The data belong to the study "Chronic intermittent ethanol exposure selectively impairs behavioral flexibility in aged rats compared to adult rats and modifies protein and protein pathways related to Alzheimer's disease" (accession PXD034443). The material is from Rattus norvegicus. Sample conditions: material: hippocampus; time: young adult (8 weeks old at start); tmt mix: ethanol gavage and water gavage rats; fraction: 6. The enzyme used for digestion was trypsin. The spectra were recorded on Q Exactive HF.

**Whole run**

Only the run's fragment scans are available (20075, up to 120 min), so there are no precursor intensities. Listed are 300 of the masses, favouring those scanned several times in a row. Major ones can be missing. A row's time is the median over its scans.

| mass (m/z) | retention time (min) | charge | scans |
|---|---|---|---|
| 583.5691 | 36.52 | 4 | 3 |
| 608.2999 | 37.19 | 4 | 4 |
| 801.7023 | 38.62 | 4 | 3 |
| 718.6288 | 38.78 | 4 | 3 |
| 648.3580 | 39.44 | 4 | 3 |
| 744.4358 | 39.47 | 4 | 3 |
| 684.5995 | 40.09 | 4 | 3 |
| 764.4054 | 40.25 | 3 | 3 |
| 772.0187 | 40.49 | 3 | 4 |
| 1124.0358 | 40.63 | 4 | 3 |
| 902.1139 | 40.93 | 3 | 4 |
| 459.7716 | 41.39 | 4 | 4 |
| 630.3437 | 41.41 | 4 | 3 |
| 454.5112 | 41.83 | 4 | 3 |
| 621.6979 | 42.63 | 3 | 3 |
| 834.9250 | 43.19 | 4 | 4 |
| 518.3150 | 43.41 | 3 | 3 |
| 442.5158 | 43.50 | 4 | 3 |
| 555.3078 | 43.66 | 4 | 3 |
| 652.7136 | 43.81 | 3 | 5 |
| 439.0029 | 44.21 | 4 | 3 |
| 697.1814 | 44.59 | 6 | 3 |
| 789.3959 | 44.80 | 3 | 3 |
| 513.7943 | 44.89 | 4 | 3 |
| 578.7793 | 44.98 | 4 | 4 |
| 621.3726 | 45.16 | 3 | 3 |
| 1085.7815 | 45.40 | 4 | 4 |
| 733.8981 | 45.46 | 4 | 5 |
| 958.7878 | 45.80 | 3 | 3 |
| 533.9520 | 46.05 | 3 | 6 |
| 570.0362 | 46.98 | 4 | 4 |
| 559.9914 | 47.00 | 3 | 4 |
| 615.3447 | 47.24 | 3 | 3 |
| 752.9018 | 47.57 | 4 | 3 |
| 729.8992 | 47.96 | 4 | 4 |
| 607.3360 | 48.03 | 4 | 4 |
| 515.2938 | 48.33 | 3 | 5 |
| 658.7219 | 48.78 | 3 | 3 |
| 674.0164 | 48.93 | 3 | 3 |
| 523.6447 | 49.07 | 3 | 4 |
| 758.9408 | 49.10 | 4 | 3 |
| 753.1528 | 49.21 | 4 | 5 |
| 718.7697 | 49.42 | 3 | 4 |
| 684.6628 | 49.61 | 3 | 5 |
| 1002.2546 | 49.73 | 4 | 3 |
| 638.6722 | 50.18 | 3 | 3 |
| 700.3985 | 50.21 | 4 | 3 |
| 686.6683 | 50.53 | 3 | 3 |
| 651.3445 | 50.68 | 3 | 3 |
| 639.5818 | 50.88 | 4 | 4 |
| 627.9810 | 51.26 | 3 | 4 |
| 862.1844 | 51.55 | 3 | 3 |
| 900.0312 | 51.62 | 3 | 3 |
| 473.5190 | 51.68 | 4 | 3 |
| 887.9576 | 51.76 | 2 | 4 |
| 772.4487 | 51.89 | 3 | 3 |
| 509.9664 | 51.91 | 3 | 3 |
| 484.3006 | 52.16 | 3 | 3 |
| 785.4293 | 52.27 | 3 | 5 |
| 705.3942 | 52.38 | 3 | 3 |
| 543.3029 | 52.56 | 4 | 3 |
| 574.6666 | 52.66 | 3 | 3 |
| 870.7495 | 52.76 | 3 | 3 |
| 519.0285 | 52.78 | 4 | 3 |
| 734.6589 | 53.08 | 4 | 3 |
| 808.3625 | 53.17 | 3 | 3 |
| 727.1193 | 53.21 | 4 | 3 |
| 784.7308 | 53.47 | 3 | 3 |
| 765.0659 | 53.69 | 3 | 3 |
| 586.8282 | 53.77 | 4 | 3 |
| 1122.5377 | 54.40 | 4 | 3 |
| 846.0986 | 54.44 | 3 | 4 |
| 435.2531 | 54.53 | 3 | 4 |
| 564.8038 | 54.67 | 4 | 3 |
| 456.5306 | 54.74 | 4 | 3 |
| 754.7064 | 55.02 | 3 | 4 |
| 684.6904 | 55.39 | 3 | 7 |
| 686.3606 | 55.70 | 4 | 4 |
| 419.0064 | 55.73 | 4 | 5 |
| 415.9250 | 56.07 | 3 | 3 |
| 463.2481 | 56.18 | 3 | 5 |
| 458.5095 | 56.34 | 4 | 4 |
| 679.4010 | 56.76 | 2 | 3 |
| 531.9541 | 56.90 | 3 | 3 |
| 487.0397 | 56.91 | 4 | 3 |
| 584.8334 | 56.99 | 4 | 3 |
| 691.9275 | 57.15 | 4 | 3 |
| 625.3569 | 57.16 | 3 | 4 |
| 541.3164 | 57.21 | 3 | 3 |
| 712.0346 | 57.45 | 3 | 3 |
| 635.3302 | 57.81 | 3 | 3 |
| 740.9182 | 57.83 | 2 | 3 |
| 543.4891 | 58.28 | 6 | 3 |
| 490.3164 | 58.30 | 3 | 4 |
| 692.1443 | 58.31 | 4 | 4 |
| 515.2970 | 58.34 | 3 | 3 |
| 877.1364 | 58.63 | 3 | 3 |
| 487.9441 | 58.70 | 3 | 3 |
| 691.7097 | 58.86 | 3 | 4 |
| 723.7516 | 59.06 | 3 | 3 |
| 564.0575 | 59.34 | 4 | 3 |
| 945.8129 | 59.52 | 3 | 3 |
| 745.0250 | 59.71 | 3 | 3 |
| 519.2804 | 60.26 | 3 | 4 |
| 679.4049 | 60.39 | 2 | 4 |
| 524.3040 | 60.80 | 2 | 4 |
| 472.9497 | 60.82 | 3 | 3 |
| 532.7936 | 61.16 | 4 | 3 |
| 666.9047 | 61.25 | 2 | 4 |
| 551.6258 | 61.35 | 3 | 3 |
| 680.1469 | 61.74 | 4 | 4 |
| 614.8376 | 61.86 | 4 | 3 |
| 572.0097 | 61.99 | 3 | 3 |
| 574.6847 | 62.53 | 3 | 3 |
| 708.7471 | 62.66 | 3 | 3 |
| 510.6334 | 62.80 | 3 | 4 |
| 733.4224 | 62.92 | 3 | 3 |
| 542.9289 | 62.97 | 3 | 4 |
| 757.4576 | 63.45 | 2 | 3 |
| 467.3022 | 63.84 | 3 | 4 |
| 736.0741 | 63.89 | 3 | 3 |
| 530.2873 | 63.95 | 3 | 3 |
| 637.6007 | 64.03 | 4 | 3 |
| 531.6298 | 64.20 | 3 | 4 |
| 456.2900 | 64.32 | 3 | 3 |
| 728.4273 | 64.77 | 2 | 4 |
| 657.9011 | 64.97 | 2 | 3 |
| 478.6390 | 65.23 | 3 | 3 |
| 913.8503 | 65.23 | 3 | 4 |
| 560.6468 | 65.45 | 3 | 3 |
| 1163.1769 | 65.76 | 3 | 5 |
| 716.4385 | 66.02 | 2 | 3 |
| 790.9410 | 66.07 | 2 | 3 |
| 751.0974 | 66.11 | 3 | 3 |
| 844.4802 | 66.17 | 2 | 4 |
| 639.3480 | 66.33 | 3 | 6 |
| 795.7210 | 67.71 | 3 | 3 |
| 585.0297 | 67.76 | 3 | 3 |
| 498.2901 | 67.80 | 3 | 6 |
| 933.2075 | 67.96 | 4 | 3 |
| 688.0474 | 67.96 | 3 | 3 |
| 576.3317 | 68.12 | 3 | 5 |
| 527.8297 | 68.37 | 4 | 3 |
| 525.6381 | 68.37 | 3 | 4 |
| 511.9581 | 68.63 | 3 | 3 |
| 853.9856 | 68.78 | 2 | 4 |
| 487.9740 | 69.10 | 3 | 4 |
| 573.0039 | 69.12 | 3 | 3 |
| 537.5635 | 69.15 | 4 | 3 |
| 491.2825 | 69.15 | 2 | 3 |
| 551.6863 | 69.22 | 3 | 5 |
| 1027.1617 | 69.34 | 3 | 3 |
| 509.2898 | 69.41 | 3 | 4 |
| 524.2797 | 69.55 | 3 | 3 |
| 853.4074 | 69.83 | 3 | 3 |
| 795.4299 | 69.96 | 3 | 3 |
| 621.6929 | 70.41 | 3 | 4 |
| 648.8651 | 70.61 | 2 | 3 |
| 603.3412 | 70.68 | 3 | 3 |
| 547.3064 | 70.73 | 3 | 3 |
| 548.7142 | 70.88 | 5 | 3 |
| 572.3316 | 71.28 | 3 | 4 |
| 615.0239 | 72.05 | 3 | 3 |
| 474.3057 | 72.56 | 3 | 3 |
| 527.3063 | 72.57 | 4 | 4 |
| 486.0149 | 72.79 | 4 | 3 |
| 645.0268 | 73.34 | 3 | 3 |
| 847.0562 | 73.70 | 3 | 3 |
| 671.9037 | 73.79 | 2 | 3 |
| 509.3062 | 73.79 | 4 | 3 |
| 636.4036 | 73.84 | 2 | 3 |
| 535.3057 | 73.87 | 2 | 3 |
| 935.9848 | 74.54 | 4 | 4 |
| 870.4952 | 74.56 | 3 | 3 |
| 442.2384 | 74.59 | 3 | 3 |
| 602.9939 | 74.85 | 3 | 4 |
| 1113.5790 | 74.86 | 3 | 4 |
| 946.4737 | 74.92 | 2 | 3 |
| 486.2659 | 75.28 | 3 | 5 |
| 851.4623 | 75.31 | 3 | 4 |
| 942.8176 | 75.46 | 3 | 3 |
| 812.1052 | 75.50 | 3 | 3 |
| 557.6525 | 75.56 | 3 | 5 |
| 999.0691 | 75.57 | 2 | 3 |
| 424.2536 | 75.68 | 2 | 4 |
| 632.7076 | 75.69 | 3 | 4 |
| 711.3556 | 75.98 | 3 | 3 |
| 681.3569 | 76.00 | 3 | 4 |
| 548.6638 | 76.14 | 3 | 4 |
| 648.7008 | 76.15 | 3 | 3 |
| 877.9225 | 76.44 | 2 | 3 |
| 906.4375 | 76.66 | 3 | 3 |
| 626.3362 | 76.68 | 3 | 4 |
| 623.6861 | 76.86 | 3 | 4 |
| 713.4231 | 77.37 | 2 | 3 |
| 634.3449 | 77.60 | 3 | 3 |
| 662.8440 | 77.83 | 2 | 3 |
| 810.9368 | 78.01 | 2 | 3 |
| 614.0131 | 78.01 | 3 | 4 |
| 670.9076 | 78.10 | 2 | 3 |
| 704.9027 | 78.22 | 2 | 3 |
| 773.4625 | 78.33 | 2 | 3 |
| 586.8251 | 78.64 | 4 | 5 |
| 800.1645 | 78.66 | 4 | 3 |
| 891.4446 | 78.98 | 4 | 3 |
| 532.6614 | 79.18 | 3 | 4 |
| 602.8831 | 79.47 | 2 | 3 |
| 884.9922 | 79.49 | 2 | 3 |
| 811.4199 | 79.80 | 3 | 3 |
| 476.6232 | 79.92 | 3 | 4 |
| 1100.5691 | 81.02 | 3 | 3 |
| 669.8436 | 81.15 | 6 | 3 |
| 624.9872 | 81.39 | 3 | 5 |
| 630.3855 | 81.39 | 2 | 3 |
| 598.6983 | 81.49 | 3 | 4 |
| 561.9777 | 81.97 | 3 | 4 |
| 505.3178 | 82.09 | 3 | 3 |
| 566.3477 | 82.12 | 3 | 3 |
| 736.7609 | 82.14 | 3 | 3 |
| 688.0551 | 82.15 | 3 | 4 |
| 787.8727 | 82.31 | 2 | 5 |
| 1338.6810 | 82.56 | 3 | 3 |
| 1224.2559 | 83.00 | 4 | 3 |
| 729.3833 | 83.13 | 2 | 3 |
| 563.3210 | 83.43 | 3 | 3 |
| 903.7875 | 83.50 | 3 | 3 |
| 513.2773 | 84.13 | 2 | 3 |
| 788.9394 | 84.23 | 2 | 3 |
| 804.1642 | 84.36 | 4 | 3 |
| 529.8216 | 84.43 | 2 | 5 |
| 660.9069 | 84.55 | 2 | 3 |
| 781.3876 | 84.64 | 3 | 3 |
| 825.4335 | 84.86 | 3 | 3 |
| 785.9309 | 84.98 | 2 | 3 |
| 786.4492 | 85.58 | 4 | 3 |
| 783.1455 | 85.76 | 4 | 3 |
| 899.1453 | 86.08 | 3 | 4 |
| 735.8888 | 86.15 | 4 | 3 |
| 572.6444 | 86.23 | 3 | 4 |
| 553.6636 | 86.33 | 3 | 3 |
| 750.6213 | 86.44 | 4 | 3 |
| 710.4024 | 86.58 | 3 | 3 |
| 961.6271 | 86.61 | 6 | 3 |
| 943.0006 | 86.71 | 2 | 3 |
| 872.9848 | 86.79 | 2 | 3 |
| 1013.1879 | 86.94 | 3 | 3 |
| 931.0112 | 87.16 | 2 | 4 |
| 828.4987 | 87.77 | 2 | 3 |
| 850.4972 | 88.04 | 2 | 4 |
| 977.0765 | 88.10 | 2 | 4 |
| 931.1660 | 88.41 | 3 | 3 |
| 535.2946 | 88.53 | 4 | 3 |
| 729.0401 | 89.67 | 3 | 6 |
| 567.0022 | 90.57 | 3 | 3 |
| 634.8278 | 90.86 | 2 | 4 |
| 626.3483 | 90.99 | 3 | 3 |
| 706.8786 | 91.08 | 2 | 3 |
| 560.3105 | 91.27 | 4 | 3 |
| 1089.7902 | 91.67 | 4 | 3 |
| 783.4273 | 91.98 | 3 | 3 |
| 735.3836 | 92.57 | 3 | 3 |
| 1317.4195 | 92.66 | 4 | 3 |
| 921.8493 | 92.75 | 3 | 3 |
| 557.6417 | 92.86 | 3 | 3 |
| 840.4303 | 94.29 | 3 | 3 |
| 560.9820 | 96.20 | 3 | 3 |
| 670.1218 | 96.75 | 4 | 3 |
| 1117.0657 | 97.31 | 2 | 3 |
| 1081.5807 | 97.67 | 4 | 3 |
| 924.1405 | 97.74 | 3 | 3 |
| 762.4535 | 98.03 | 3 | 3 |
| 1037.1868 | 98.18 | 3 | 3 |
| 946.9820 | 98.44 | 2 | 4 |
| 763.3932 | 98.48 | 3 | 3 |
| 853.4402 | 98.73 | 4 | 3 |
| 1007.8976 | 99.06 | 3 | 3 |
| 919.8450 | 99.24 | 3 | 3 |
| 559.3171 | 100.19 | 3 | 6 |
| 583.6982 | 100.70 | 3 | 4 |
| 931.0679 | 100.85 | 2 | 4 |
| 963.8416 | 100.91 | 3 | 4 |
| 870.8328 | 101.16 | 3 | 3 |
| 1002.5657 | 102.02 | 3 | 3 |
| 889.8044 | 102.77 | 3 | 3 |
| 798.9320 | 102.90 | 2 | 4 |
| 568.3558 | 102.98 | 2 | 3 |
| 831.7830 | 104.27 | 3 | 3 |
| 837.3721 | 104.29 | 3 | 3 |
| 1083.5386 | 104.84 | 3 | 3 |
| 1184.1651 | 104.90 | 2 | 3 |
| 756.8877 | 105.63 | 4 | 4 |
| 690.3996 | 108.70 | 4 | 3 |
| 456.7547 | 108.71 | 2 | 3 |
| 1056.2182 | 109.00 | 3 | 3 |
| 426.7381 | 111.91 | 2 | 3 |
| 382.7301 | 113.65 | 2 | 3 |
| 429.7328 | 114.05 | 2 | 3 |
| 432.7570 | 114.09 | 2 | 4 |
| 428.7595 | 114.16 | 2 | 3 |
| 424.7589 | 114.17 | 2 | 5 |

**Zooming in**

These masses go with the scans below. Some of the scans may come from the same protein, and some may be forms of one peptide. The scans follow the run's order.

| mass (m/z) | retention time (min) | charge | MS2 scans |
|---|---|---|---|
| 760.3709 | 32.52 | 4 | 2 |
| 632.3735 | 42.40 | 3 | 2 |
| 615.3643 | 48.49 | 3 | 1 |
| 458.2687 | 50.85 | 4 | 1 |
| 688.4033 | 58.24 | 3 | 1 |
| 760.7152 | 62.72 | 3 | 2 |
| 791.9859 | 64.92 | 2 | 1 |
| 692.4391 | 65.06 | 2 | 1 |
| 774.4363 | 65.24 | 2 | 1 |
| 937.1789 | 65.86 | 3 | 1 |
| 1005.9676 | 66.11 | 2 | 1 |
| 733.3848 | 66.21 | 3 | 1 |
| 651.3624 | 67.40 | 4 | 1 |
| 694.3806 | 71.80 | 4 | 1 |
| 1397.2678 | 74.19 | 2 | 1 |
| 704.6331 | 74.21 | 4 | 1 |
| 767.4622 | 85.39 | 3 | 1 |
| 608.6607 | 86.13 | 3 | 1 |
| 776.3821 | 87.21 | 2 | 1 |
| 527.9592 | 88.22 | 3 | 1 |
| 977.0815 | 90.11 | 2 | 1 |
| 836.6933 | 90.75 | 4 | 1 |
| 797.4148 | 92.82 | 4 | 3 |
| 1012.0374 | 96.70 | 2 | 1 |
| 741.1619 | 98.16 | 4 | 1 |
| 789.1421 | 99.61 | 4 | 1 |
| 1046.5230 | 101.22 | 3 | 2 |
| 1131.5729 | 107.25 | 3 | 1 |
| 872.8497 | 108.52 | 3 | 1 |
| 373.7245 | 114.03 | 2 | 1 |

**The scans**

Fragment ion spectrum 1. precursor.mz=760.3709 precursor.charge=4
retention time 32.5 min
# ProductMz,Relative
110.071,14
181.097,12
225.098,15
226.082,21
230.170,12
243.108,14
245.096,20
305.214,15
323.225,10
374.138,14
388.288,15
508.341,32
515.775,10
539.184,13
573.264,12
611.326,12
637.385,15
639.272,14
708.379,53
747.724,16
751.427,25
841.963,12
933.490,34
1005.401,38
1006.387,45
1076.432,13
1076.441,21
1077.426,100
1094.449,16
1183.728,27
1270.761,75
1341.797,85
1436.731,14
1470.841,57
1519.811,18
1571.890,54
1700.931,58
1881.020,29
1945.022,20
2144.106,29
Fragment ions:
* 110.071 = immonium H
* 225.098 = b2-H2O
* 226.082 = b2-NH3
* 243.108 = b2
* 245.096 = internal PM[+15.9949]
* 305.214 = cleaved tag
* 374.138 = internal PM[+15.9949]E
* 508.341 = y2
* 637.385 = y3
* 639.272 = b6-H2O
* 751.427 = y4
* 841.963 = y10-H2O^2
* 1005.401 = b9-H2O
* 1006.387 = b9-NH3
* 1076.441 = b10-H2O
* 1077.426 = b10-NH3
* 1094.449 = b10
* 1183.728 = y5
* 1270.761 = y6
* 1341.797 = y7
* 1470.841 = y8
* 1571.890 = y9
* 1700.931 = y10
* 1881.020 = y12-CH4SO
* 1945.022 = y12
Likeliest peptide: QNLEGDHNDAPM[+15.9949]ETEASK[+304.2071]NEGK[+304.2071] [probable, 90%] or QNLEGDHNDAP[+15.9949]METEASK[+304.2071]NEGK[+304.2071] [unlikely, 5%]

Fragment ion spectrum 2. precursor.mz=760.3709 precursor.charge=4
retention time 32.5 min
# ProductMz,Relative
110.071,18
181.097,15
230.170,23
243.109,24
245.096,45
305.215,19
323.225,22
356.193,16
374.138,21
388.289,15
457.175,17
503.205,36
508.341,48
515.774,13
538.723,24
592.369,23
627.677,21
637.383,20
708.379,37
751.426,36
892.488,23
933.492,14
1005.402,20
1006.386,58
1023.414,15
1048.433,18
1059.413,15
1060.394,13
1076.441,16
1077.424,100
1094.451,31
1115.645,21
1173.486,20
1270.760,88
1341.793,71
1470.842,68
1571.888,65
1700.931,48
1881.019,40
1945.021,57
The same precursor as scan 1 and at about the same time. Recurring here: that scan's y3, y4, y6, y7, y8, y9, y10 and y12.
Fragment ions:
* 110.071 = immonium H
* 243.109 = b2
* 245.096 = internal PM[+15.9949]
* 305.215 = cleaved tag
* 356.193 = b3
* 374.138 = internal PM[+15.9949]E
* 503.205 = b9-H2O^2
* 508.341 = y2
* 538.723 = b10-H2O^2
* 592.369 = y5^2
* 637.383 = y3
* 751.426 = y4
* 1005.402 = b9-H2O
* 1006.386 = b9-NH3
* 1023.414 = b9
* 1076.441 = b10-H2O
* 1077.424 = b10-NH3
* 1094.451 = b10
* 1173.486 = b11-H2O
* 1270.760 = y6
* 1341.793 = y7
* 1470.842 = y8
* 1571.888 = y9
* 1700.931 = y10
* 1881.019 = y12-CH4SO
* 1945.021 = y12
Likeliest peptide: QNLEGDHNDAPM[+15.9949]ETEASK[+304.2071]NEGK[+304.2071] [probable, 95%]

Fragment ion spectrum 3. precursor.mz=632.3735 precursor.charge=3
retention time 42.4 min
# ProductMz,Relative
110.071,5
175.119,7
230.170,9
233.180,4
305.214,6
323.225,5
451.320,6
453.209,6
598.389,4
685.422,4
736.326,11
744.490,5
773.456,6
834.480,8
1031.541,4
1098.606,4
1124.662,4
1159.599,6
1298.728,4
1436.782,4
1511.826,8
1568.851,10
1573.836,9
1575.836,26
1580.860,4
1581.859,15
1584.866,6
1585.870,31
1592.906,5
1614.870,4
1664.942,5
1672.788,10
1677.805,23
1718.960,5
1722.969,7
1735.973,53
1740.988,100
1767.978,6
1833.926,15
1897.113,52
Fragment ions:
* 305.214 = cleaved tag
* 451.320 = y1
* 598.389 = y2
* 685.422 = y3
Likeliest peptide: [+304.2071]-K[+304.2071]QEESSFK[+304.2071] [probable, 90%]

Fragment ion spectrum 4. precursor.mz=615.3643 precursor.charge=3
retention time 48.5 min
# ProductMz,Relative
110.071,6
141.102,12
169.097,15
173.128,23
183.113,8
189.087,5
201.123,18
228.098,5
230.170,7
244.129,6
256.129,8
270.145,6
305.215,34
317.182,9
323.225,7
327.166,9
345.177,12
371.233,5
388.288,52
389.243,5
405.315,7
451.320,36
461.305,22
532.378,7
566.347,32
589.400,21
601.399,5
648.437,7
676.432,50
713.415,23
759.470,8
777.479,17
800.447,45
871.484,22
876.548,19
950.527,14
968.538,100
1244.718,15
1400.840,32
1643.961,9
Fragment ions:
* 141.102 = internal PA-CO
* 169.097 = internal PA
* 173.128 = a2
* 183.113 = b2-H2O
* 189.087 = internal TS
* 201.123 = b2
* 244.129 = internal SGV
* 256.129 = internal PAS
* 270.145 = b3-H2O
* 305.215 = cleaved tag
* 317.182 = a4
* 327.166 = b4-H2O
* 345.177 = b4
* 451.320 = y1
* 532.378 = internal VK[+304.2071]
* 566.347 = y2
* 589.400 = internal GVK[+304.2071]
* 601.399 = internal K[+304.2071]PA
* 676.432 = internal SGVK[+304.2071]
* 713.415 = y3
* 800.447 = y4
* 871.484 = y5
* 876.548 = b6
* 950.527 = y6-H2O
* 968.538 = y6
* 1400.840 = y7
* 1643.961 = y10
Likeliest peptide: VTSGVK[+304.2071]PASFDK[+304.2071] [confident, 99%]

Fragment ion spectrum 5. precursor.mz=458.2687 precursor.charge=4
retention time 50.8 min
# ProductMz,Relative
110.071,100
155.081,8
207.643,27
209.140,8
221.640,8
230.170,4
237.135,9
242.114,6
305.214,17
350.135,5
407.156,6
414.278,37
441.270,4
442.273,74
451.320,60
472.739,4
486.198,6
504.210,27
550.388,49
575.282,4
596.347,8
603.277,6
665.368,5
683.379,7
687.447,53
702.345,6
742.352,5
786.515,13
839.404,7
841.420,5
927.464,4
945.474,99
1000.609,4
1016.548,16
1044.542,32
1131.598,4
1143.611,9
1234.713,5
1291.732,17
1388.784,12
Fragment ions:
* 110.071 = immonium H
* 155.081 = internal PG
* 209.140 = internal VH-CO
* 221.640 = b1^2
* 237.135 = internal VH
* 242.114 = internal PGS
* 305.214 = cleaved tag
* 350.135 = internal SFD
* 407.156 = internal GSFD
* 414.278 = a1
* 442.273 = b1
* 451.320 = y1
* 504.210 = internal PGSFD
* 550.388 = y2
* 596.347 = b3
* 603.277 = internal PGSFDV
* 665.368 = b4-H2O
* 683.379 = b4
* 687.447 = y3
* 786.515 = y4
* 927.464 = b6-H2O
* 945.474 = b6
* 1000.609 = y6
* 1016.548 = a7
* 1044.542 = b7
* 1143.611 = b8
* 1234.713 = y8
* 1291.732 = y9
* 1388.784 = y10
Likeliest peptide: [+304.2071]-HPGSFDVVHVK[+304.2071] [confident, 99%]

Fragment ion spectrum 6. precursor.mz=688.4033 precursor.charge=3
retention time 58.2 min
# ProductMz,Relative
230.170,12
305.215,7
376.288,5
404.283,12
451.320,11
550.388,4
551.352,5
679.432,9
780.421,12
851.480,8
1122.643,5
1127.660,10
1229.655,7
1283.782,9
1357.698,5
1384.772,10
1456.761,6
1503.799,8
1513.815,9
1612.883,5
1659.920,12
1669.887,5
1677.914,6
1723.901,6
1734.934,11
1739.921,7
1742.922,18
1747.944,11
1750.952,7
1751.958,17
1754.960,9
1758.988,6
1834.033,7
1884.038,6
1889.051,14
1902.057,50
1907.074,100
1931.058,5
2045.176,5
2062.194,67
Fragment ions:
* 305.215 = cleaved tag
* 376.288 = a1
* 404.283 = b1
* 451.320 = y1
* 550.388 = y2
* 551.352 = b2
* 679.432 = y3
* 780.421 = b4
* 851.480 = y5
* 1283.782 = y6
* 1384.772 = b7
* 1513.815 = b8
* 1612.883 = b9
* 1659.920 = y9
Likeliest peptide: [+304.2071]-VFNDK[+304.2071]GDEVK[+304.2071] [confident, 99%]

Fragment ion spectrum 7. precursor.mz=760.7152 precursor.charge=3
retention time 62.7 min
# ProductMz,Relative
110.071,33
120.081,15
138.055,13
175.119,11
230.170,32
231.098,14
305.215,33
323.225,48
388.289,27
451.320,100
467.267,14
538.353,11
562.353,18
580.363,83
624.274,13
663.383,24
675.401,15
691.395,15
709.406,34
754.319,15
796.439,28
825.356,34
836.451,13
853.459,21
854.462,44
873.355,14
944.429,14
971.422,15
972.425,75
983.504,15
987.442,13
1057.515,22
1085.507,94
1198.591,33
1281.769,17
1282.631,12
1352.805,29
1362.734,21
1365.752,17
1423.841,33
Fragment ions:
* 110.071 = immonium H
* 120.081 = immonium F
* 305.215 = cleaved tag
* 451.320 = y1
* 562.353 = y2-H2O
* 580.363 = y2
* 624.274 = b7
* 691.395 = y3-H2O
* 709.406 = y3
* 796.439 = y4
* 853.459 = y5
* 971.422 = b10
Likeliest peptide: VGGTDGHEAFLLTEGSEEK[+304.2071] [probable, 90%]

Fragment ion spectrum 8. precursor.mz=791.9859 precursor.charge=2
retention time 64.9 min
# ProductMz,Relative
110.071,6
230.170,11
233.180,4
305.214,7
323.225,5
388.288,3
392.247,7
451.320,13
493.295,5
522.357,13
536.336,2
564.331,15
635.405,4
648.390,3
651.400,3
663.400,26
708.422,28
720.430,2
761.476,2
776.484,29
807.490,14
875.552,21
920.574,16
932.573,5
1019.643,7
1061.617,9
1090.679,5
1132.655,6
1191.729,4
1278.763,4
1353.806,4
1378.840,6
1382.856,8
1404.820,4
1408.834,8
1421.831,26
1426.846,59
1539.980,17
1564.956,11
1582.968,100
Fragment ions:
* 305.214 = cleaved tag
* 392.247 = b1
* 451.320 = y1
* 493.295 = b2
* 522.357 = y2
* 536.336 = a3
* 564.331 = b3
* 635.405 = a4
* 651.400 = y3
* 663.400 = b4
* 708.422 = y4
* 776.484 = b5
* 807.490 = y5
* 875.552 = b6
* 920.574 = y6
* 932.573 = b7
* 1019.643 = y7
* 1061.617 = b8
* 1090.679 = y8
* 1132.655 = b9
* 1191.729 = y9
* 1582.968 = precursor
Likeliest peptide: [+304.2071]-STAVLVGEAK[+304.2071] [confident, 99%]

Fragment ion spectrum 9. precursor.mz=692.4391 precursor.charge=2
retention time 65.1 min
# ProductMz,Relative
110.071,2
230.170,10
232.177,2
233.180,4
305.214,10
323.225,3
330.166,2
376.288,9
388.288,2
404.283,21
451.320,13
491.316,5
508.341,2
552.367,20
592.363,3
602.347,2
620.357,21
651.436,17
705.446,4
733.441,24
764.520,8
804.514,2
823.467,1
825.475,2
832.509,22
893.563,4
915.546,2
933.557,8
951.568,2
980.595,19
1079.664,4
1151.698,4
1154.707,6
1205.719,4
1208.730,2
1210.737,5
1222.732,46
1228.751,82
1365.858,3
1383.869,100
Fragment ions:
* 305.214 = cleaved tag
* 330.166 = internal SEI
* 376.288 = a1
* 404.283 = b1
* 451.320 = y1
* 491.316 = b2
* 552.367 = y2
* 592.363 = a3
* 602.347 = b3-H2O
* 620.357 = b3
* 651.436 = y3
* 705.446 = a4
* 733.441 = b4
* 764.520 = y4
* 804.514 = a5
* 832.509 = b5
* 893.563 = y5
* 915.546 = b6-H2O
* 933.557 = b6
* 980.595 = y6
* 1383.869 = precursor
Likeliest peptide: [+304.2071]-VSEIVTK[+304.2071] [confident, 99%]

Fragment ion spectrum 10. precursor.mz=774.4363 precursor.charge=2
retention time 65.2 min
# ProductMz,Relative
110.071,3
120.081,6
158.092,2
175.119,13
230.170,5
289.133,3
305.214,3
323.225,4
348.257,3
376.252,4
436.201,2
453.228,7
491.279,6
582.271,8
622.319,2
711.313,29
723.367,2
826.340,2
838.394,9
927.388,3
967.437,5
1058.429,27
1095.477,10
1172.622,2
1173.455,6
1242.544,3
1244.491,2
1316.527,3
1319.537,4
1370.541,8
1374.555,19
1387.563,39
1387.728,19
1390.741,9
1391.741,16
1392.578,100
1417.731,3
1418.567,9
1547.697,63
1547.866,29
Fragment ions:
* 158.092 = y1-NH3
* 175.119 = y1
* 305.214 = cleaved tag
* 348.257 = a1
* 376.252 = b1
* 1172.622 = y11
* 1547.866 = precursor
Likeliest peptide: [+304.2071]-AAAQVAGLNC[+57.0215]LR [unlikely, 35%] or something unlisted [likely, 65%]

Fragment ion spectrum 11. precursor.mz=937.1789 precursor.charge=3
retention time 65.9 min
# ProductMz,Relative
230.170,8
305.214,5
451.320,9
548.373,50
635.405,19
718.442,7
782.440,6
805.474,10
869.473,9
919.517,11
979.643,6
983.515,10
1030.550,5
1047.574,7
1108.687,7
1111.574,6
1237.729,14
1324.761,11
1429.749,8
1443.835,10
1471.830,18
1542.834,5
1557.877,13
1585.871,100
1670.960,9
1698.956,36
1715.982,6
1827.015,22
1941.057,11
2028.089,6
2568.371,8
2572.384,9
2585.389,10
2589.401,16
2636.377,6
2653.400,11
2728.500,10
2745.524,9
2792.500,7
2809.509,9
Fragment ions:
* 305.214 = cleaved tag
* 451.320 = y1
* 548.373 = y2
* 635.405 = y3
* 718.442 = y4-CH4SO
* 782.440 = y4
* 805.474 = y5-CH4SO
* 869.473 = y5
* 919.517 = y6-CH4SO
* 979.643 = b3
* 983.515 = y6
* 1047.574 = y7-CH4SO
* 1108.687 = b4
* 1111.574 = y7
* 1237.729 = b5
* 1324.761 = b6
* 1443.835 = a7
* 1471.830 = b7
* 1557.877 = a8
* 1585.871 = b8
* 1670.960 = a9
* 1698.956 = b9
* 1827.015 = b10
* 1941.057 = b11
* 2028.089 = b12
* 2809.509 = precursor
Likeliest peptide: [+304.2071]-LK[+304.2071]EEESFNIQNSM[+15.9949]SPK[+304.2071] [confident, 99%]

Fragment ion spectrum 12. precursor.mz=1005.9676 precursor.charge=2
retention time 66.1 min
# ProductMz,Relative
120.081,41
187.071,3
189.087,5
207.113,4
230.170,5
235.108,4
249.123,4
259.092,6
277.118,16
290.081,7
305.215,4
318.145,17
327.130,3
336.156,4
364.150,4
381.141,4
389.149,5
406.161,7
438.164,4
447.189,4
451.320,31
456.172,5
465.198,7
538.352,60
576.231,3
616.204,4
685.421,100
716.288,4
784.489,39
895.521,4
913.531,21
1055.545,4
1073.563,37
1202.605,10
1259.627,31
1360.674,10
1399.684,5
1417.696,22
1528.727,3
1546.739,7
Fragment ions:
* 120.081 = immonium F
* 187.071 = internal EG
* 189.087 = b2
* 207.113 = internal SF-CO
* 235.108 = internal SF
* 249.123 = internal FE-CO
* 259.092 = internal EE
* 277.118 = internal FE
* 290.081 = internal EC[+57.0215]
* 305.215 = cleaved tag
* 318.145 = b3-H2O
* 336.156 = b3
* 364.150 = internal SFE
* 389.149 = internal C[+57.0215]EV
* 406.161 = internal FEE
* 447.189 = b4-H2O
* 451.320 = y1
* 465.198 = b4
* 538.352 = y2
* 576.231 = b5-H2O
* 685.421 = y3
* 784.489 = y4
* 895.521 = y5-H2O
* 913.531 = y5
* 1055.545 = y6-H2O
* 1073.563 = y6
* 1202.605 = y7
* 1259.627 = y8
* 1360.674 = y9
* 1399.684 = y10-H2O
* 1417.696 = y10
* 1528.727 = y11-H2O
* 1546.739 = y11
Likeliest peptide: TSFEEGTGEC[+57.0215]EVFSK[+304.2071] [confident, 99%]

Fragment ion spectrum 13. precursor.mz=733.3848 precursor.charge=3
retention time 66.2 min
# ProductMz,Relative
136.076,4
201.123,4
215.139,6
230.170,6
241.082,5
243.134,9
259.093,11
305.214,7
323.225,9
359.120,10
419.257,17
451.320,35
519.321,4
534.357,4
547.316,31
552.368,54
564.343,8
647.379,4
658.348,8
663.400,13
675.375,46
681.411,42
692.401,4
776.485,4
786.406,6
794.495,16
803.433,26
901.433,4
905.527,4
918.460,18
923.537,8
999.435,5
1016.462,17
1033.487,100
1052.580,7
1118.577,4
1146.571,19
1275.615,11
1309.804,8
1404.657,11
Fragment ions:
* 215.139 = internal IE-CO
* 241.082 = internal EE-H2O
* 243.134 = internal IE
* 259.093 = internal EE
* 305.214 = cleaved tag
* 359.120 = internal QDD
* 419.257 = b1
* 451.320 = y1
* 519.321 = a2
* 534.357 = y2-H2O
* 547.316 = b2
* 552.368 = y2
* 647.379 = a3
* 658.348 = b3-NH3
* 663.400 = y3-H2O
* 675.375 = b3
* 681.411 = y3
* 776.485 = y4-H2O
* 786.406 = b4-NH3
* 794.495 = y4
* 803.433 = b4
* 901.433 = b5-NH3
* 905.527 = y5-H2O
* 918.460 = b5
* 923.537 = y5
* 1016.462 = b6-NH3
* 1033.487 = b6
* 1052.580 = y6
* 1118.577 = a7
* 1146.571 = b7
* 1275.615 = b8
* 1404.657 = b9
Likeliest peptide: [+304.2071]-NQQQDDIEELETK[+304.2071] [confident, 99%]

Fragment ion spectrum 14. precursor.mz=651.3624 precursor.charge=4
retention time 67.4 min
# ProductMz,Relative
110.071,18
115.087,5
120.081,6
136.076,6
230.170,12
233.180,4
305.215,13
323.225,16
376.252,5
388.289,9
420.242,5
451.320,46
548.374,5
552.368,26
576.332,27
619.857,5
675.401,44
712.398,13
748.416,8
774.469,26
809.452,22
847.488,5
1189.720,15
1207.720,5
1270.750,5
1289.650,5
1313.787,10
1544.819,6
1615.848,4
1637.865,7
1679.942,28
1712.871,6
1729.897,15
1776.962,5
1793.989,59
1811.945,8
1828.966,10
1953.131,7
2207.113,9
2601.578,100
Fragment ions:
* 305.215 = cleaved tag
* 376.252 = b1
* 451.320 = y1
* 552.368 = y2
* 576.332 = b3
* 675.401 = b4
* 712.398 = y3
* 774.469 = b5
* 809.452 = y4
* 1289.650 = y9
* 1313.787 = b10
* 1544.819 = y11
* 1615.848 = y12
* 1679.942 = b14
* 1712.871 = y13-NH3
* 1729.897 = y13
* 1776.962 = b15-NH3
* 1793.989 = b15
* 1811.945 = y14-NH3
* 1828.966 = y14
Likeliest peptide: [+304.2071]-AAEVVVNAVRPGPDNPC[+57.0215]TK[+304.2071] [confident, 99%]

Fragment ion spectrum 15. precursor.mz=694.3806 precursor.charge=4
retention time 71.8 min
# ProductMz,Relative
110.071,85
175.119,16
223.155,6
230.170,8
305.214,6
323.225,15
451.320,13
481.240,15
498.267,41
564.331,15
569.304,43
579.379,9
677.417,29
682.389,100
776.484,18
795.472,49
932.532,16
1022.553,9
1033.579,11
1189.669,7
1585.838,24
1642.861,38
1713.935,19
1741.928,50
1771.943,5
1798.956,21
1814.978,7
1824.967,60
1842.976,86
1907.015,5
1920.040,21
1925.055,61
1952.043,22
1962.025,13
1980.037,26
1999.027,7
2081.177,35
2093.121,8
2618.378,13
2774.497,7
Fragment ions: no ion series assigned
Likeliest peptide: no peptide assigned

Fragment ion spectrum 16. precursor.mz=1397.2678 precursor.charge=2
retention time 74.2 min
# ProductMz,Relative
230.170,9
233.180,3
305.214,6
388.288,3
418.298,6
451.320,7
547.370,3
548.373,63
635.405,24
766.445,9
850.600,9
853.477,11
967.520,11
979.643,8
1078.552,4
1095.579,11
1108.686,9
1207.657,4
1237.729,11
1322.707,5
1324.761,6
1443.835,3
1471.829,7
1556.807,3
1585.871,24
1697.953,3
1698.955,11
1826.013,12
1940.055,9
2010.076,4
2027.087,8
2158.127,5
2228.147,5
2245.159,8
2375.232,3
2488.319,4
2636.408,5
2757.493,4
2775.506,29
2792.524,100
Compared with scan 11, the neutral mass is about 15.99 Da lighter. Shared peaks include that scan's b5, b6, b7, b8, b9, y1, y2 and y3. Moved by the same mass: scan 11's y4 to 766.445, y5 to 853.477, y6 to 967.520, y7 to 1095.579.
Fragment ions:
* 305.214 = cleaved tag
* 418.298 = b1
* 451.320 = y1
* 548.373 = y2
* 635.405 = y3
* 766.445 = y4
* 850.600 = b2
* 853.477 = y5
* 967.520 = y6
* 979.643 = b3
* 1078.552 = y7-NH3
* 1095.579 = y7
* 1108.686 = b4
* 1237.729 = b5
* 1322.707 = y9
* 1324.761 = b6
* 1443.835 = a7
* 1471.829 = b7
* 1556.807 = y11
* 1585.871 = b8
* 1698.955 = b9
* 2010.076 = b12-H2O
* 2228.147 = b14-H2O
Likeliest peptide: [+304.2071]-LK[+304.2071]EEESFNIQNSMSPK[+304.2071] [confident, 99%]

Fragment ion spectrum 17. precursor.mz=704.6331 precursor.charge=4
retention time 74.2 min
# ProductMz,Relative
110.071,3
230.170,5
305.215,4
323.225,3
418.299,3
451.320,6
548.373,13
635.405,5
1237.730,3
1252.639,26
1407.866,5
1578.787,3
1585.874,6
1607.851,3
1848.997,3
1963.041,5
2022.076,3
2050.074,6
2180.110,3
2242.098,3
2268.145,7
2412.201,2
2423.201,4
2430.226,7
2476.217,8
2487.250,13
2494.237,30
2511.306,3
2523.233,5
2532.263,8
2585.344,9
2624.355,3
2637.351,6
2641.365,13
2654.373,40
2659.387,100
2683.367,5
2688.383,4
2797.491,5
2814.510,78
Fragment ions: no ion series assigned
Likeliest peptide: no reliable match

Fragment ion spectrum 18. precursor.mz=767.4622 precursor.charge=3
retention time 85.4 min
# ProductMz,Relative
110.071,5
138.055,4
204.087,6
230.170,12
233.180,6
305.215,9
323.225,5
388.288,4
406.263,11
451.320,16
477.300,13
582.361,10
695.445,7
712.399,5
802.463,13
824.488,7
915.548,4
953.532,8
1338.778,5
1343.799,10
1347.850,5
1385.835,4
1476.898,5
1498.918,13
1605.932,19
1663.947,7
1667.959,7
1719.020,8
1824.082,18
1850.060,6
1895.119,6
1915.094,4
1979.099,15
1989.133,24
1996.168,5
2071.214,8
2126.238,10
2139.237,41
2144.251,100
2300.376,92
Fragment ions:
* 305.215 = cleaved tag
* 406.263 = b1
* 451.320 = y1
* 477.300 = b2
* 582.361 = y2
* 695.445 = y3
* 802.463 = b5
* 824.488 = y4
* 915.548 = b6
* 953.532 = y5
* 1347.850 = b7
* 1385.835 = y6
* 1476.898 = b8
* 1498.918 = y7
* 1605.932 = b9
* 1719.020 = b10
* 1824.082 = y10
* 1850.060 = b11
* 1895.119 = y11
* 2300.376 = precursor
Likeliest peptide: [+304.2071]-TAPLDLK[+304.2071]EEIMK[+304.2071] [confident, 99%]

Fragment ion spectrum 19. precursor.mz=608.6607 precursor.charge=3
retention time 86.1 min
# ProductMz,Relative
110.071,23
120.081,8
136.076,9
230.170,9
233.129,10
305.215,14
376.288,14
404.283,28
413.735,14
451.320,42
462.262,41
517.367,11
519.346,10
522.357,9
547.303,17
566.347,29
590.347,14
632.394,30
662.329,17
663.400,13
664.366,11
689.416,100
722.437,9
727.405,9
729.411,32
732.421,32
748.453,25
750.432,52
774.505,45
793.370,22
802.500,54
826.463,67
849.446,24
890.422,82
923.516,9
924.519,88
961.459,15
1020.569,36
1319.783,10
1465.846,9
Fragment ions:
* 305.215 = cleaved tag
* 519.346 = b2
* 547.303 = y4
* 662.329 = y5
* 663.400 = b4
* 722.437 = a5
* 732.421 = b5-H2O
* 750.432 = b5
* 793.370 = y6
* 890.422 = y7
* 961.459 = y8
Likeliest peptide: [+304.2071]-TLSGSIAPMDVC[+57.0215]IR [confident, 99%]

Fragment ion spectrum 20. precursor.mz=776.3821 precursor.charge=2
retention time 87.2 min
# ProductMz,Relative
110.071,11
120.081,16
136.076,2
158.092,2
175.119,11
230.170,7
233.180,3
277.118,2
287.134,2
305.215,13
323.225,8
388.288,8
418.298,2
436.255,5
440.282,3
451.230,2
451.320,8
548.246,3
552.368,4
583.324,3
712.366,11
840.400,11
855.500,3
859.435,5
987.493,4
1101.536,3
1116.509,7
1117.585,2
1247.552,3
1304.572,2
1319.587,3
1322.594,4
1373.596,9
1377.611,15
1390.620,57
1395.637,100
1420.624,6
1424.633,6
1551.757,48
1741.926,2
Fragment ions:
* 120.081 = immonium F
* 158.092 = y1-NH3
* 175.119 = y1
* 287.134 = y2-NH3
* 305.215 = cleaved tag
* 436.255 = b1
* 451.230 = y3
* 548.246 = y4-NH3
* 583.324 = b2
* 712.366 = b3
* 840.400 = y6
* 859.435 = b4
* 987.493 = b5
* 1101.536 = b6
* 1116.509 = y8
* 1551.757 = precursor
Likeliest peptide: [+304.2071]-MFEFQNFER [confident, 99%]

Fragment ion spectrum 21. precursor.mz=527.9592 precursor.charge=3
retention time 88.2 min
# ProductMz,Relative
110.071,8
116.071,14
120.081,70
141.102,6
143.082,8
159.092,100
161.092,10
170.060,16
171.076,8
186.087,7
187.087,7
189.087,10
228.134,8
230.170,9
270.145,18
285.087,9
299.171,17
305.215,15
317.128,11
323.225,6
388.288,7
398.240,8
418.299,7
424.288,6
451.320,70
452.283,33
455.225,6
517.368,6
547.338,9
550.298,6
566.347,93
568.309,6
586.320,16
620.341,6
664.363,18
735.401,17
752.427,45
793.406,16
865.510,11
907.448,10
Fragment ions:
* 159.092 = immonium W
* 161.092 = a2
* 171.076 = b2-H2O
* 186.087 = internal NA
* 189.087 = b2
* 228.134 = internal IN
* 270.145 = b3-H2O
* 299.171 = internal INA
* 305.215 = cleaved tag
* 317.128 = internal NAM
* 398.240 = internal VINA
* 451.320 = y1
* 566.347 = y2
* 568.309 = b6-H2O
* 586.320 = b6
* 735.401 = y3-NH3
* 752.427 = y3
* 865.510 = y4
Likeliest peptide: STVINAMLWDK[+304.2071] [confident, 99%]

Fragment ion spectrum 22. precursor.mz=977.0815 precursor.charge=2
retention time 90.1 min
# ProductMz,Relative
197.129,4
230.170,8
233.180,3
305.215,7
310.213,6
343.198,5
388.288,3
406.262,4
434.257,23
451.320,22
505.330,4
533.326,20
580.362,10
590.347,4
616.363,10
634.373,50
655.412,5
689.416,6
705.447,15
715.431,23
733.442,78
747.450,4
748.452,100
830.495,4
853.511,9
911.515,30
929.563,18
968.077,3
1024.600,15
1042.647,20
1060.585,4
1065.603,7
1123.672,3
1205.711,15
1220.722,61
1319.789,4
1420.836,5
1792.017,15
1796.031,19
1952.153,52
Fragment ions:
* 197.129 = internal VP
* 305.215 = cleaved tag
* 310.213 = internal PVL
* 406.262 = a1
* 434.257 = b1
* 451.320 = y1
* 505.330 = a2
* 533.326 = b2
* 580.362 = y2
* 616.363 = b3-H2O
* 634.373 = b3
* 705.447 = a4
* 715.431 = b4-H2O
* 733.442 = b4
* 748.452 = y4
* 830.495 = b5
* 911.515 = y5
* 929.563 = b6
* 968.077 = precursor-H2O^2
* 1024.600 = y6
* 1042.647 = b7
* 1123.672 = y7
* 1205.711 = b8
* 1220.722 = y8
* 1319.789 = y9
* 1420.836 = y10
Likeliest peptide: [+304.2071]-EVTVPVLYPAEK[+304.2071] [confident, 99%]

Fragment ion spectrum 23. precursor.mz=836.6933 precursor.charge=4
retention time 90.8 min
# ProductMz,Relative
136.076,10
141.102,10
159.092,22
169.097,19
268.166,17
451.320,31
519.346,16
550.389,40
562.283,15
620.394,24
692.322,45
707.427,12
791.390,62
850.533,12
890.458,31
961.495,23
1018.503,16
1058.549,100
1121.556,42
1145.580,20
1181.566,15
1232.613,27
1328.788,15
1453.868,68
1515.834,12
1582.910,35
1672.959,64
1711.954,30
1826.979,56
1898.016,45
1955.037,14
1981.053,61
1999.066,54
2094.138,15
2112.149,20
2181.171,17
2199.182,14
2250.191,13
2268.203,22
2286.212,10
Fragment ions:
* 141.102 = internal PA-CO
* 159.092 = immonium W
* 169.097 = internal PA
* 268.166 = internal PAV
* 519.346 = b2
* 620.394 = b3
* 692.322 = y6
* 707.427 = b4
* 791.390 = y7
* 890.458 = y8
* 961.495 = y9
* 1058.549 = y10
* 1145.580 = y11
* 1232.613 = y12
* 1453.868 = b7
* 1582.910 = b8
* 1711.954 = b9
* 1826.979 = b10
* 1898.016 = b11
* 1981.053 = b12-H2O
* 1999.066 = b12
* 2094.138 = b13-H2O
* 2112.149 = b13
* 2181.171 = b14-H2O
* 2199.182 = b14
* 2268.203 = b15-H2O
* 2286.212 = b15
Likeliest peptide: [+304.2071]-TITSQWK[+304.2071]EEDATLSSPAVVMPTMGR [confident, 99%]

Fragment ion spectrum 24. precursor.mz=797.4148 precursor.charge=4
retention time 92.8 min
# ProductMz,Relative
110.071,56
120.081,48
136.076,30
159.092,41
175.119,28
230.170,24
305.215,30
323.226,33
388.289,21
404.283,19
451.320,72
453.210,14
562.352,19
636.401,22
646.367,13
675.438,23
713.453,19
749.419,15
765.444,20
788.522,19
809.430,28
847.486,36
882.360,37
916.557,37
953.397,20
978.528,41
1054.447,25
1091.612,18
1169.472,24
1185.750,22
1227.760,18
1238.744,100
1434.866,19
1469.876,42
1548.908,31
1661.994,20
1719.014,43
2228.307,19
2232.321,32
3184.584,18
Fragment ions: no ion series assigned
Likeliest peptide: no peptide assigned

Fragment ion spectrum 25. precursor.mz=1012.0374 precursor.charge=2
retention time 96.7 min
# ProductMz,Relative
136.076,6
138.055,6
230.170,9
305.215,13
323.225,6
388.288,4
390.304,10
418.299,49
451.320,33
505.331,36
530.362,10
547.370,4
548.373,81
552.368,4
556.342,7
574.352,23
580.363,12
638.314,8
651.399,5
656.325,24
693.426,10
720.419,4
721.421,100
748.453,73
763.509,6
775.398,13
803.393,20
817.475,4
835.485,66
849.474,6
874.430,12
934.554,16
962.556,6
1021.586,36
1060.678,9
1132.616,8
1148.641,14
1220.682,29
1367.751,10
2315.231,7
Fragment ions:
* 305.215 = cleaved tag
* 390.304 = a1
* 418.299 = b1
* 451.320 = y1
* 505.331 = b2
* 580.363 = y2
* 638.314 = b3-H2O
* 651.399 = y3
* 656.325 = b3
* 748.453 = y4
* 775.398 = a4
* 803.393 = b4
* 817.475 = y5-H2O
* 835.485 = y5
* 874.430 = b5
* 934.554 = y6
* 1021.586 = y7
* 1132.616 = y8-NH3
* 1220.682 = y9
* 1367.751 = y10
Likeliest peptide: [+304.2071]-LSC[+47.9847]FAQSVSPAEK[+304.2071] [probable, 90%]

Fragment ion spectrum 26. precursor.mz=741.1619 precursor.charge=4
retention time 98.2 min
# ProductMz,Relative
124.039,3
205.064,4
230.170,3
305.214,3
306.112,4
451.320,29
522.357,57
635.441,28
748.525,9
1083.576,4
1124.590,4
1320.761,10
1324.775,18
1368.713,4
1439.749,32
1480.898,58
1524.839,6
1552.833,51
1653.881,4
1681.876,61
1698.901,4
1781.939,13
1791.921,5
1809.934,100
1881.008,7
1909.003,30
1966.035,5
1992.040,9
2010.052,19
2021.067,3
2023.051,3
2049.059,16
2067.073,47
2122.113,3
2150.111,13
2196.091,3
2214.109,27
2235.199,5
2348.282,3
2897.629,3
Fragment ions:
* 205.064 = internal GM[+15.9949]
* 305.214 = cleaved tag
* 306.112 = internal TGM[+15.9949]
* 451.320 = y1
* 522.357 = y2
* 635.441 = y3
* 748.525 = y4
* 1124.590 = b6
* 1368.713 = b8
* 1439.749 = b9
* 1524.839 = a10
* 1552.833 = b10
* 1653.881 = a11
* 1681.876 = b11
* 1781.939 = a12
* 1791.921 = b12-H2O
* 1809.934 = b12
* 1881.008 = a13
* 1909.003 = b13
* 1992.040 = b14-H2O
* 2010.052 = b14
* 2049.059 = b15-H2O
* 2067.073 = b15
* 2150.111 = b16-CH4SO
* 2196.091 = b16-H2O
* 2214.109 = b16
* 2235.199 = y17-NH3
Likeliest peptide: [+304.2071]-YLEEERPFAIEQVTGM[+15.9949]LLAK[+304.2071] [confident, 99%]

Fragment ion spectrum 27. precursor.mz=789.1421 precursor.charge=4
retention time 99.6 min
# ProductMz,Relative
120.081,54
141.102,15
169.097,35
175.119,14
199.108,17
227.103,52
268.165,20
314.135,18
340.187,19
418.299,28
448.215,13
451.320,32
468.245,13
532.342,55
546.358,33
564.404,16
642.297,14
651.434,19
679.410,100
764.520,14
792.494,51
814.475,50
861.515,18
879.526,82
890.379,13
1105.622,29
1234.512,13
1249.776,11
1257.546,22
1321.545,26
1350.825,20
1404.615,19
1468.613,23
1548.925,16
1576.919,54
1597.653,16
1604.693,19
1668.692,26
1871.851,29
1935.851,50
Fragment ions:
* 120.081 = immonium F
* 141.102 = internal PA-CO
* 169.097 = internal PA
* 175.119 = y1
* 199.108 = internal PE-CO
* 227.103 = internal PE
* 268.165 = internal PAV
* 314.135 = internal SPE
* 340.187 = internal PEL
* 418.299 = b1
* 448.215 = y4
* 468.245 = internal PAVAE
* 532.342 = b2
* 642.297 = y6
* 679.410 = b3
* 792.494 = b4
* 861.515 = b5-H2O
* 879.526 = b5
* 890.379 = y8
* 1105.622 = b7
* 1234.512 = y11
* 1257.546 = y12-CH4SO
* 1321.545 = y12
* 1404.615 = y13-CH4SO
* 1468.613 = y13
* 1597.653 = y14
* 1604.693 = y15-CH4SO
* 1668.692 = y15
* 1871.851 = y18-CH4SO
* 1935.851 = y18
Likeliest peptide: [+304.2071]-LNFLSPELPAVAEFSTNETM[+15.9949]GHSADR [confident, 99%]

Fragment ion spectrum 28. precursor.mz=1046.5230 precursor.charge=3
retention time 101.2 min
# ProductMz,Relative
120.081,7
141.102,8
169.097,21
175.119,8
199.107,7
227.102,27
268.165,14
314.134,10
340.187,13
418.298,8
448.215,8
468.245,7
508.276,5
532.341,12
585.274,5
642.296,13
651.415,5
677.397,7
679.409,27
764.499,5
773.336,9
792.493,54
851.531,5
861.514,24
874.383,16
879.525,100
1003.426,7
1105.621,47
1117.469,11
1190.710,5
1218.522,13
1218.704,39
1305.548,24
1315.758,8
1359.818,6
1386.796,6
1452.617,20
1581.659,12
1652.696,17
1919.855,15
Against scan 27, the neutral mass is about 15.99 Da lighter. Shared peaks include scan 27's b2, b3, b4, b5, b7, y1, y4 and y6. Moved by the same mass: that scan's y8 to 874.383, y11 to 1218.522, y12 to 1305.548, y13 to 1452.617, y14 to 1581.659.
Fragment ions:
* 120.081 = immonium F
* 141.102 = internal PA-CO
* 169.097 = internal PA
* 175.119 = y1
* 199.107 = internal PE-CO
* 227.102 = internal PE
* 268.165 = internal PAV
* 314.134 = internal SPE
* 340.187 = internal PEL
* 418.298 = b1
* 448.215 = y4
* 468.245 = internal PAVAE
* 508.276 = internal PELPA
* 532.341 = b2
* 585.274 = y5
* 642.296 = y6
* 651.415 = a3
* 679.409 = b3
* 764.499 = a4
* 773.336 = y7
* 792.493 = b4
* 851.531 = a5
* 861.514 = b5-H2O
* 874.383 = y8
* 879.525 = b5
* 1003.426 = y9
* 1105.621 = b7
* 1117.469 = y10
* 1190.710 = a8
* 1218.522 = y11
* 1218.704 = b8
* 1305.548 = y12
* 1315.758 = b9
* 1386.796 = b10
* 1452.617 = y13
* 1581.659 = y14
* 1652.696 = y15
* 1919.855 = y18
Likeliest peptide: [+304.2071]-LNFLSPELPAVAEFSTNETMGHSADR [confident, 99%]

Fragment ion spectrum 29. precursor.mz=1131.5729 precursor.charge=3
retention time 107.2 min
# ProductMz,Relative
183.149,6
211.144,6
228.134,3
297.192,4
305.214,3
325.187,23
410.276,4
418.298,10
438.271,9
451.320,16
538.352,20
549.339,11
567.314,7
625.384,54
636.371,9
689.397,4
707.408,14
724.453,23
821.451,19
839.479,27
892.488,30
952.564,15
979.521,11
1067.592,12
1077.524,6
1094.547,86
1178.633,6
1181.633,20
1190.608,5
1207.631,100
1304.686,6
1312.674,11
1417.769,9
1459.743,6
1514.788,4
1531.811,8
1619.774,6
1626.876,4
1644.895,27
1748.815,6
Fragment ions:
* 183.149 = internal LP-CO
* 211.144 = internal LP
* 228.134 = internal LN
* 305.214 = cleaved tag
* 325.187 = internal PLN
* 418.298 = b1
* 438.271 = internal LPLN
* 451.320 = y1
* 538.352 = y2
* 549.339 = b2
* 567.314 = internal PLNIE
* 625.384 = y3
* 636.371 = b3
* 689.397 = b4-H2O
* 707.408 = b4
* 724.453 = y4
* 821.451 = b5
* 839.479 = y5
* 892.488 = b6
* 952.564 = y6
* 979.521 = b7
* 1067.592 = y7
* 1077.524 = b8-NH3
* 1094.547 = b8
* 1181.633 = y8
* 1190.608 = b9-NH3
* 1207.631 = b9
* 1304.686 = b10
* 1312.674 = y9
* 1417.769 = b11
* 1459.743 = y10
* 1514.788 = b12-NH3
* 1531.811 = b12
* 1619.774 = y11
* 1626.876 = b13-H2O
* 1644.895 = b13
* 1748.815 = y12
Likeliest peptide: [+304.2071]-LMSANASDLPLNIEC[+57.0215]FMNDLDVSSK[+304.2071] [confident, 99%]

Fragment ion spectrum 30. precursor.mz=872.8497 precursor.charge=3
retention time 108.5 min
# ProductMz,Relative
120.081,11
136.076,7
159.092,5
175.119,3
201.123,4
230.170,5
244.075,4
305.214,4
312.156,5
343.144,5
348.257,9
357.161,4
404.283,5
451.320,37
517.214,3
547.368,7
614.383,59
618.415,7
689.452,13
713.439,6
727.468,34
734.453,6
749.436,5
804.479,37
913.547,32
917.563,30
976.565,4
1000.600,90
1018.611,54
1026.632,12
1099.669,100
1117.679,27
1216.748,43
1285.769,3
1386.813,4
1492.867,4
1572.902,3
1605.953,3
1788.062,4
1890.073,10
Fragment ions:
* 136.076 = immonium Y
* 159.092 = immonium W
* 201.123 = internal TV
* 305.214 = cleaved tag
* 404.283 = b1
* 451.320 = y1
* 614.383 = y2
* 618.415 = b3
* 689.452 = b4
* 727.468 = y3
* 804.479 = b5
* 913.547 = y4
* 917.563 = b6
* 1000.600 = b7-H2O
* 1018.611 = b7
* 1026.632 = y5
* 1099.669 = b8-H2O
* 1117.679 = b8
* 1216.748 = b9
* 1572.902 = b12-H2O
* 1890.073 = b14
Likeliest peptide: [+304.2071]-VTLADITVVC[+57.0215]TLLWLYK[+304.2071] [confident, 99%]

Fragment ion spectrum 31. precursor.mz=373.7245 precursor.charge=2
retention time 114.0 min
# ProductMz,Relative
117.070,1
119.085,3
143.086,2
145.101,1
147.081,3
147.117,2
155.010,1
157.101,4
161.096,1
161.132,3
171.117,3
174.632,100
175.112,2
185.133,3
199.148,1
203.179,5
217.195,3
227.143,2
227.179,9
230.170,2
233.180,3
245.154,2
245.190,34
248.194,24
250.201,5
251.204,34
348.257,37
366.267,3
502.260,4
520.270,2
Fragment ions: no ion series assigned
Likeliest peptide: no peptide assigned

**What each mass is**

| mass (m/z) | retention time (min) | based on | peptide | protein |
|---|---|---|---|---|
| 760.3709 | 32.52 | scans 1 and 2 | QNLEGDHNDAPM[+15.9949]ETEASK[+304.2071]NEGK[+304.2071] | Hspa4l |
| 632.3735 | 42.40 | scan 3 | [+304.2071]-K[+304.2071]QEESSFK[+304.2071] | Wnk1 |
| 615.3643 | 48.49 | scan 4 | VTSGVK[+304.2071]PASFDK[+304.2071] | Wnk1 |
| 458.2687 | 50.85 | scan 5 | [+304.2071]-HPGSFDVVHVK[+304.2071] | Rps4x |
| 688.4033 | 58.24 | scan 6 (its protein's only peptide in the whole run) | [+304.2071]-VFNDK[+304.2071]GDEVK[+304.2071] | Oscp1 (rests on one peptide) |
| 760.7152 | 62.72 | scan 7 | VGGTDGHEAFLLTEGSEEK[+304.2071] | Mfn2 |
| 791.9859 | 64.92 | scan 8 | [+304.2071]-STAVLVGEAK[+304.2071] | Aldh6a1 |
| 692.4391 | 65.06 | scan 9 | [+304.2071]-VSEIVTK[+304.2071] | Hspa4l |
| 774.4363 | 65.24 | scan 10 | [+304.2071]-AAAQVAGLNC[+57.0215]LR (only a guess) | Hspa4l, if the peptide is right |
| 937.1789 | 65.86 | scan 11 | [+304.2071]-LK[+304.2071]EEESFNIQNSM[+15.9949]SPK[+304.2071] | Cspg5 |
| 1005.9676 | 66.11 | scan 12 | TSFEEGTGEC[+57.0215]EVFSK[+304.2071] | Hspa4l |
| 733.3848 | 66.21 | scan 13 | [+304.2071]-NQQQDDIEELETK[+304.2071] | Wnk1 |
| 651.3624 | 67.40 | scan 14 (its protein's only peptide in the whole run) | [+304.2071]-AAEVVVNAVRPGPDNPC[+57.0215]TK[+304.2071] | Tepsin (rests on one peptide) |
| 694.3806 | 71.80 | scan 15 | unknown | - |
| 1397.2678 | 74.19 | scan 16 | [+304.2071]-LK[+304.2071]EEESFNIQNSMSPK[+304.2071] | Cspg5 |
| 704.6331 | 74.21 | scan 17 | unknown | - |
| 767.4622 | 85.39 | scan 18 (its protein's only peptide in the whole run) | [+304.2071]-TAPLDLK[+304.2071]EEIMK[+304.2071] | Hnmt (rests on one peptide) |
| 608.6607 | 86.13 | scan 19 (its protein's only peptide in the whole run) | [+304.2071]-TLSGSIAPMDVC[+57.0215]IR | Amdhd2 (rests on one peptide) |
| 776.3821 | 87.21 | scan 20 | [+304.2071]-MFEFQNFER | Mfn2 |
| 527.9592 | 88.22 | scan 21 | STVINAMLWDK[+304.2071] | Mfn2 |
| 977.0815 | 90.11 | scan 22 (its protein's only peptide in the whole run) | [+304.2071]-EVTVPVLYPAEK[+304.2071] | Mcam (rests on one peptide) |
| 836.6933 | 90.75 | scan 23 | [+304.2071]-TITSQWK[+304.2071]EEDATLSSPAVVMPTMGR | Aldh6a1 |
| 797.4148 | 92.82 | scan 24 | unknown | - |
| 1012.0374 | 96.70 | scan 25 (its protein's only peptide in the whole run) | [+304.2071]-LSC[+47.9847]FAQSVSPAEK[+304.2071] | Fscn1 (rests on one peptide) |
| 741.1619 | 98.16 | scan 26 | [+304.2071]-YLEEERPFAIEQVTGM[+15.9949]LLAK[+304.2071] | Hspa4l |
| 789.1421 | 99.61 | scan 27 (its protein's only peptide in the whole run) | [+304.2071]-LNFLSPELPAVAEFSTNETM[+15.9949]GHSADR | Hadhb (rests on one peptide) |
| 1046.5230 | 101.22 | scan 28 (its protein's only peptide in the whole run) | [+304.2071]-LNFLSPELPAVAEFSTNETMGHSADR | Hadhb (rests on one peptide) |
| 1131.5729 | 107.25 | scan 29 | [+304.2071]-LMSANASDLPLNIEC[+57.0215]FMNDLDVSSK[+304.2071] | Hspa4l |
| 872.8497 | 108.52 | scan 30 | [+304.2071]-VTLADITVVC[+57.0215]TLLWLYK[+304.2071] | Eef1g |
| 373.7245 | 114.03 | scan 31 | unknown | - |

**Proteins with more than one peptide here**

- Scans 1, 2, 9, 12, 26 and 29: 5 peptides of Heat shock 70 kDa protein 4L (Hspa4l, F7F2F3). These scans cover residues 284-303, 455-479, 587-601, 680-701 and 947-953 of its 1017 residues. Scan 10 may belong here too.
- Scans 3, 4 and 13: 3 peptides of Serine/threonine-protein kinase WNK1 (Wnk1, Q9JIH7). These scans cover residues 198-210, 435-446 and 583-590 of its 2126 residues.
- Scans 7, 20 and 21: 3 peptides of Mitofusin-2 (Mfn2, Q8R500). These scans cover residues 110-120, 136-154 and 335-343 of its 757 residues.
- Scans 8 and 23: 2 peptides of Methylmalonate-semialdehyde/malonate-semialdehyde dehydrogenase [acylating], mitochondrial (Aldh6a1, Q02253). These scans cover residues 321-330 and 511-535 of its 535 residues.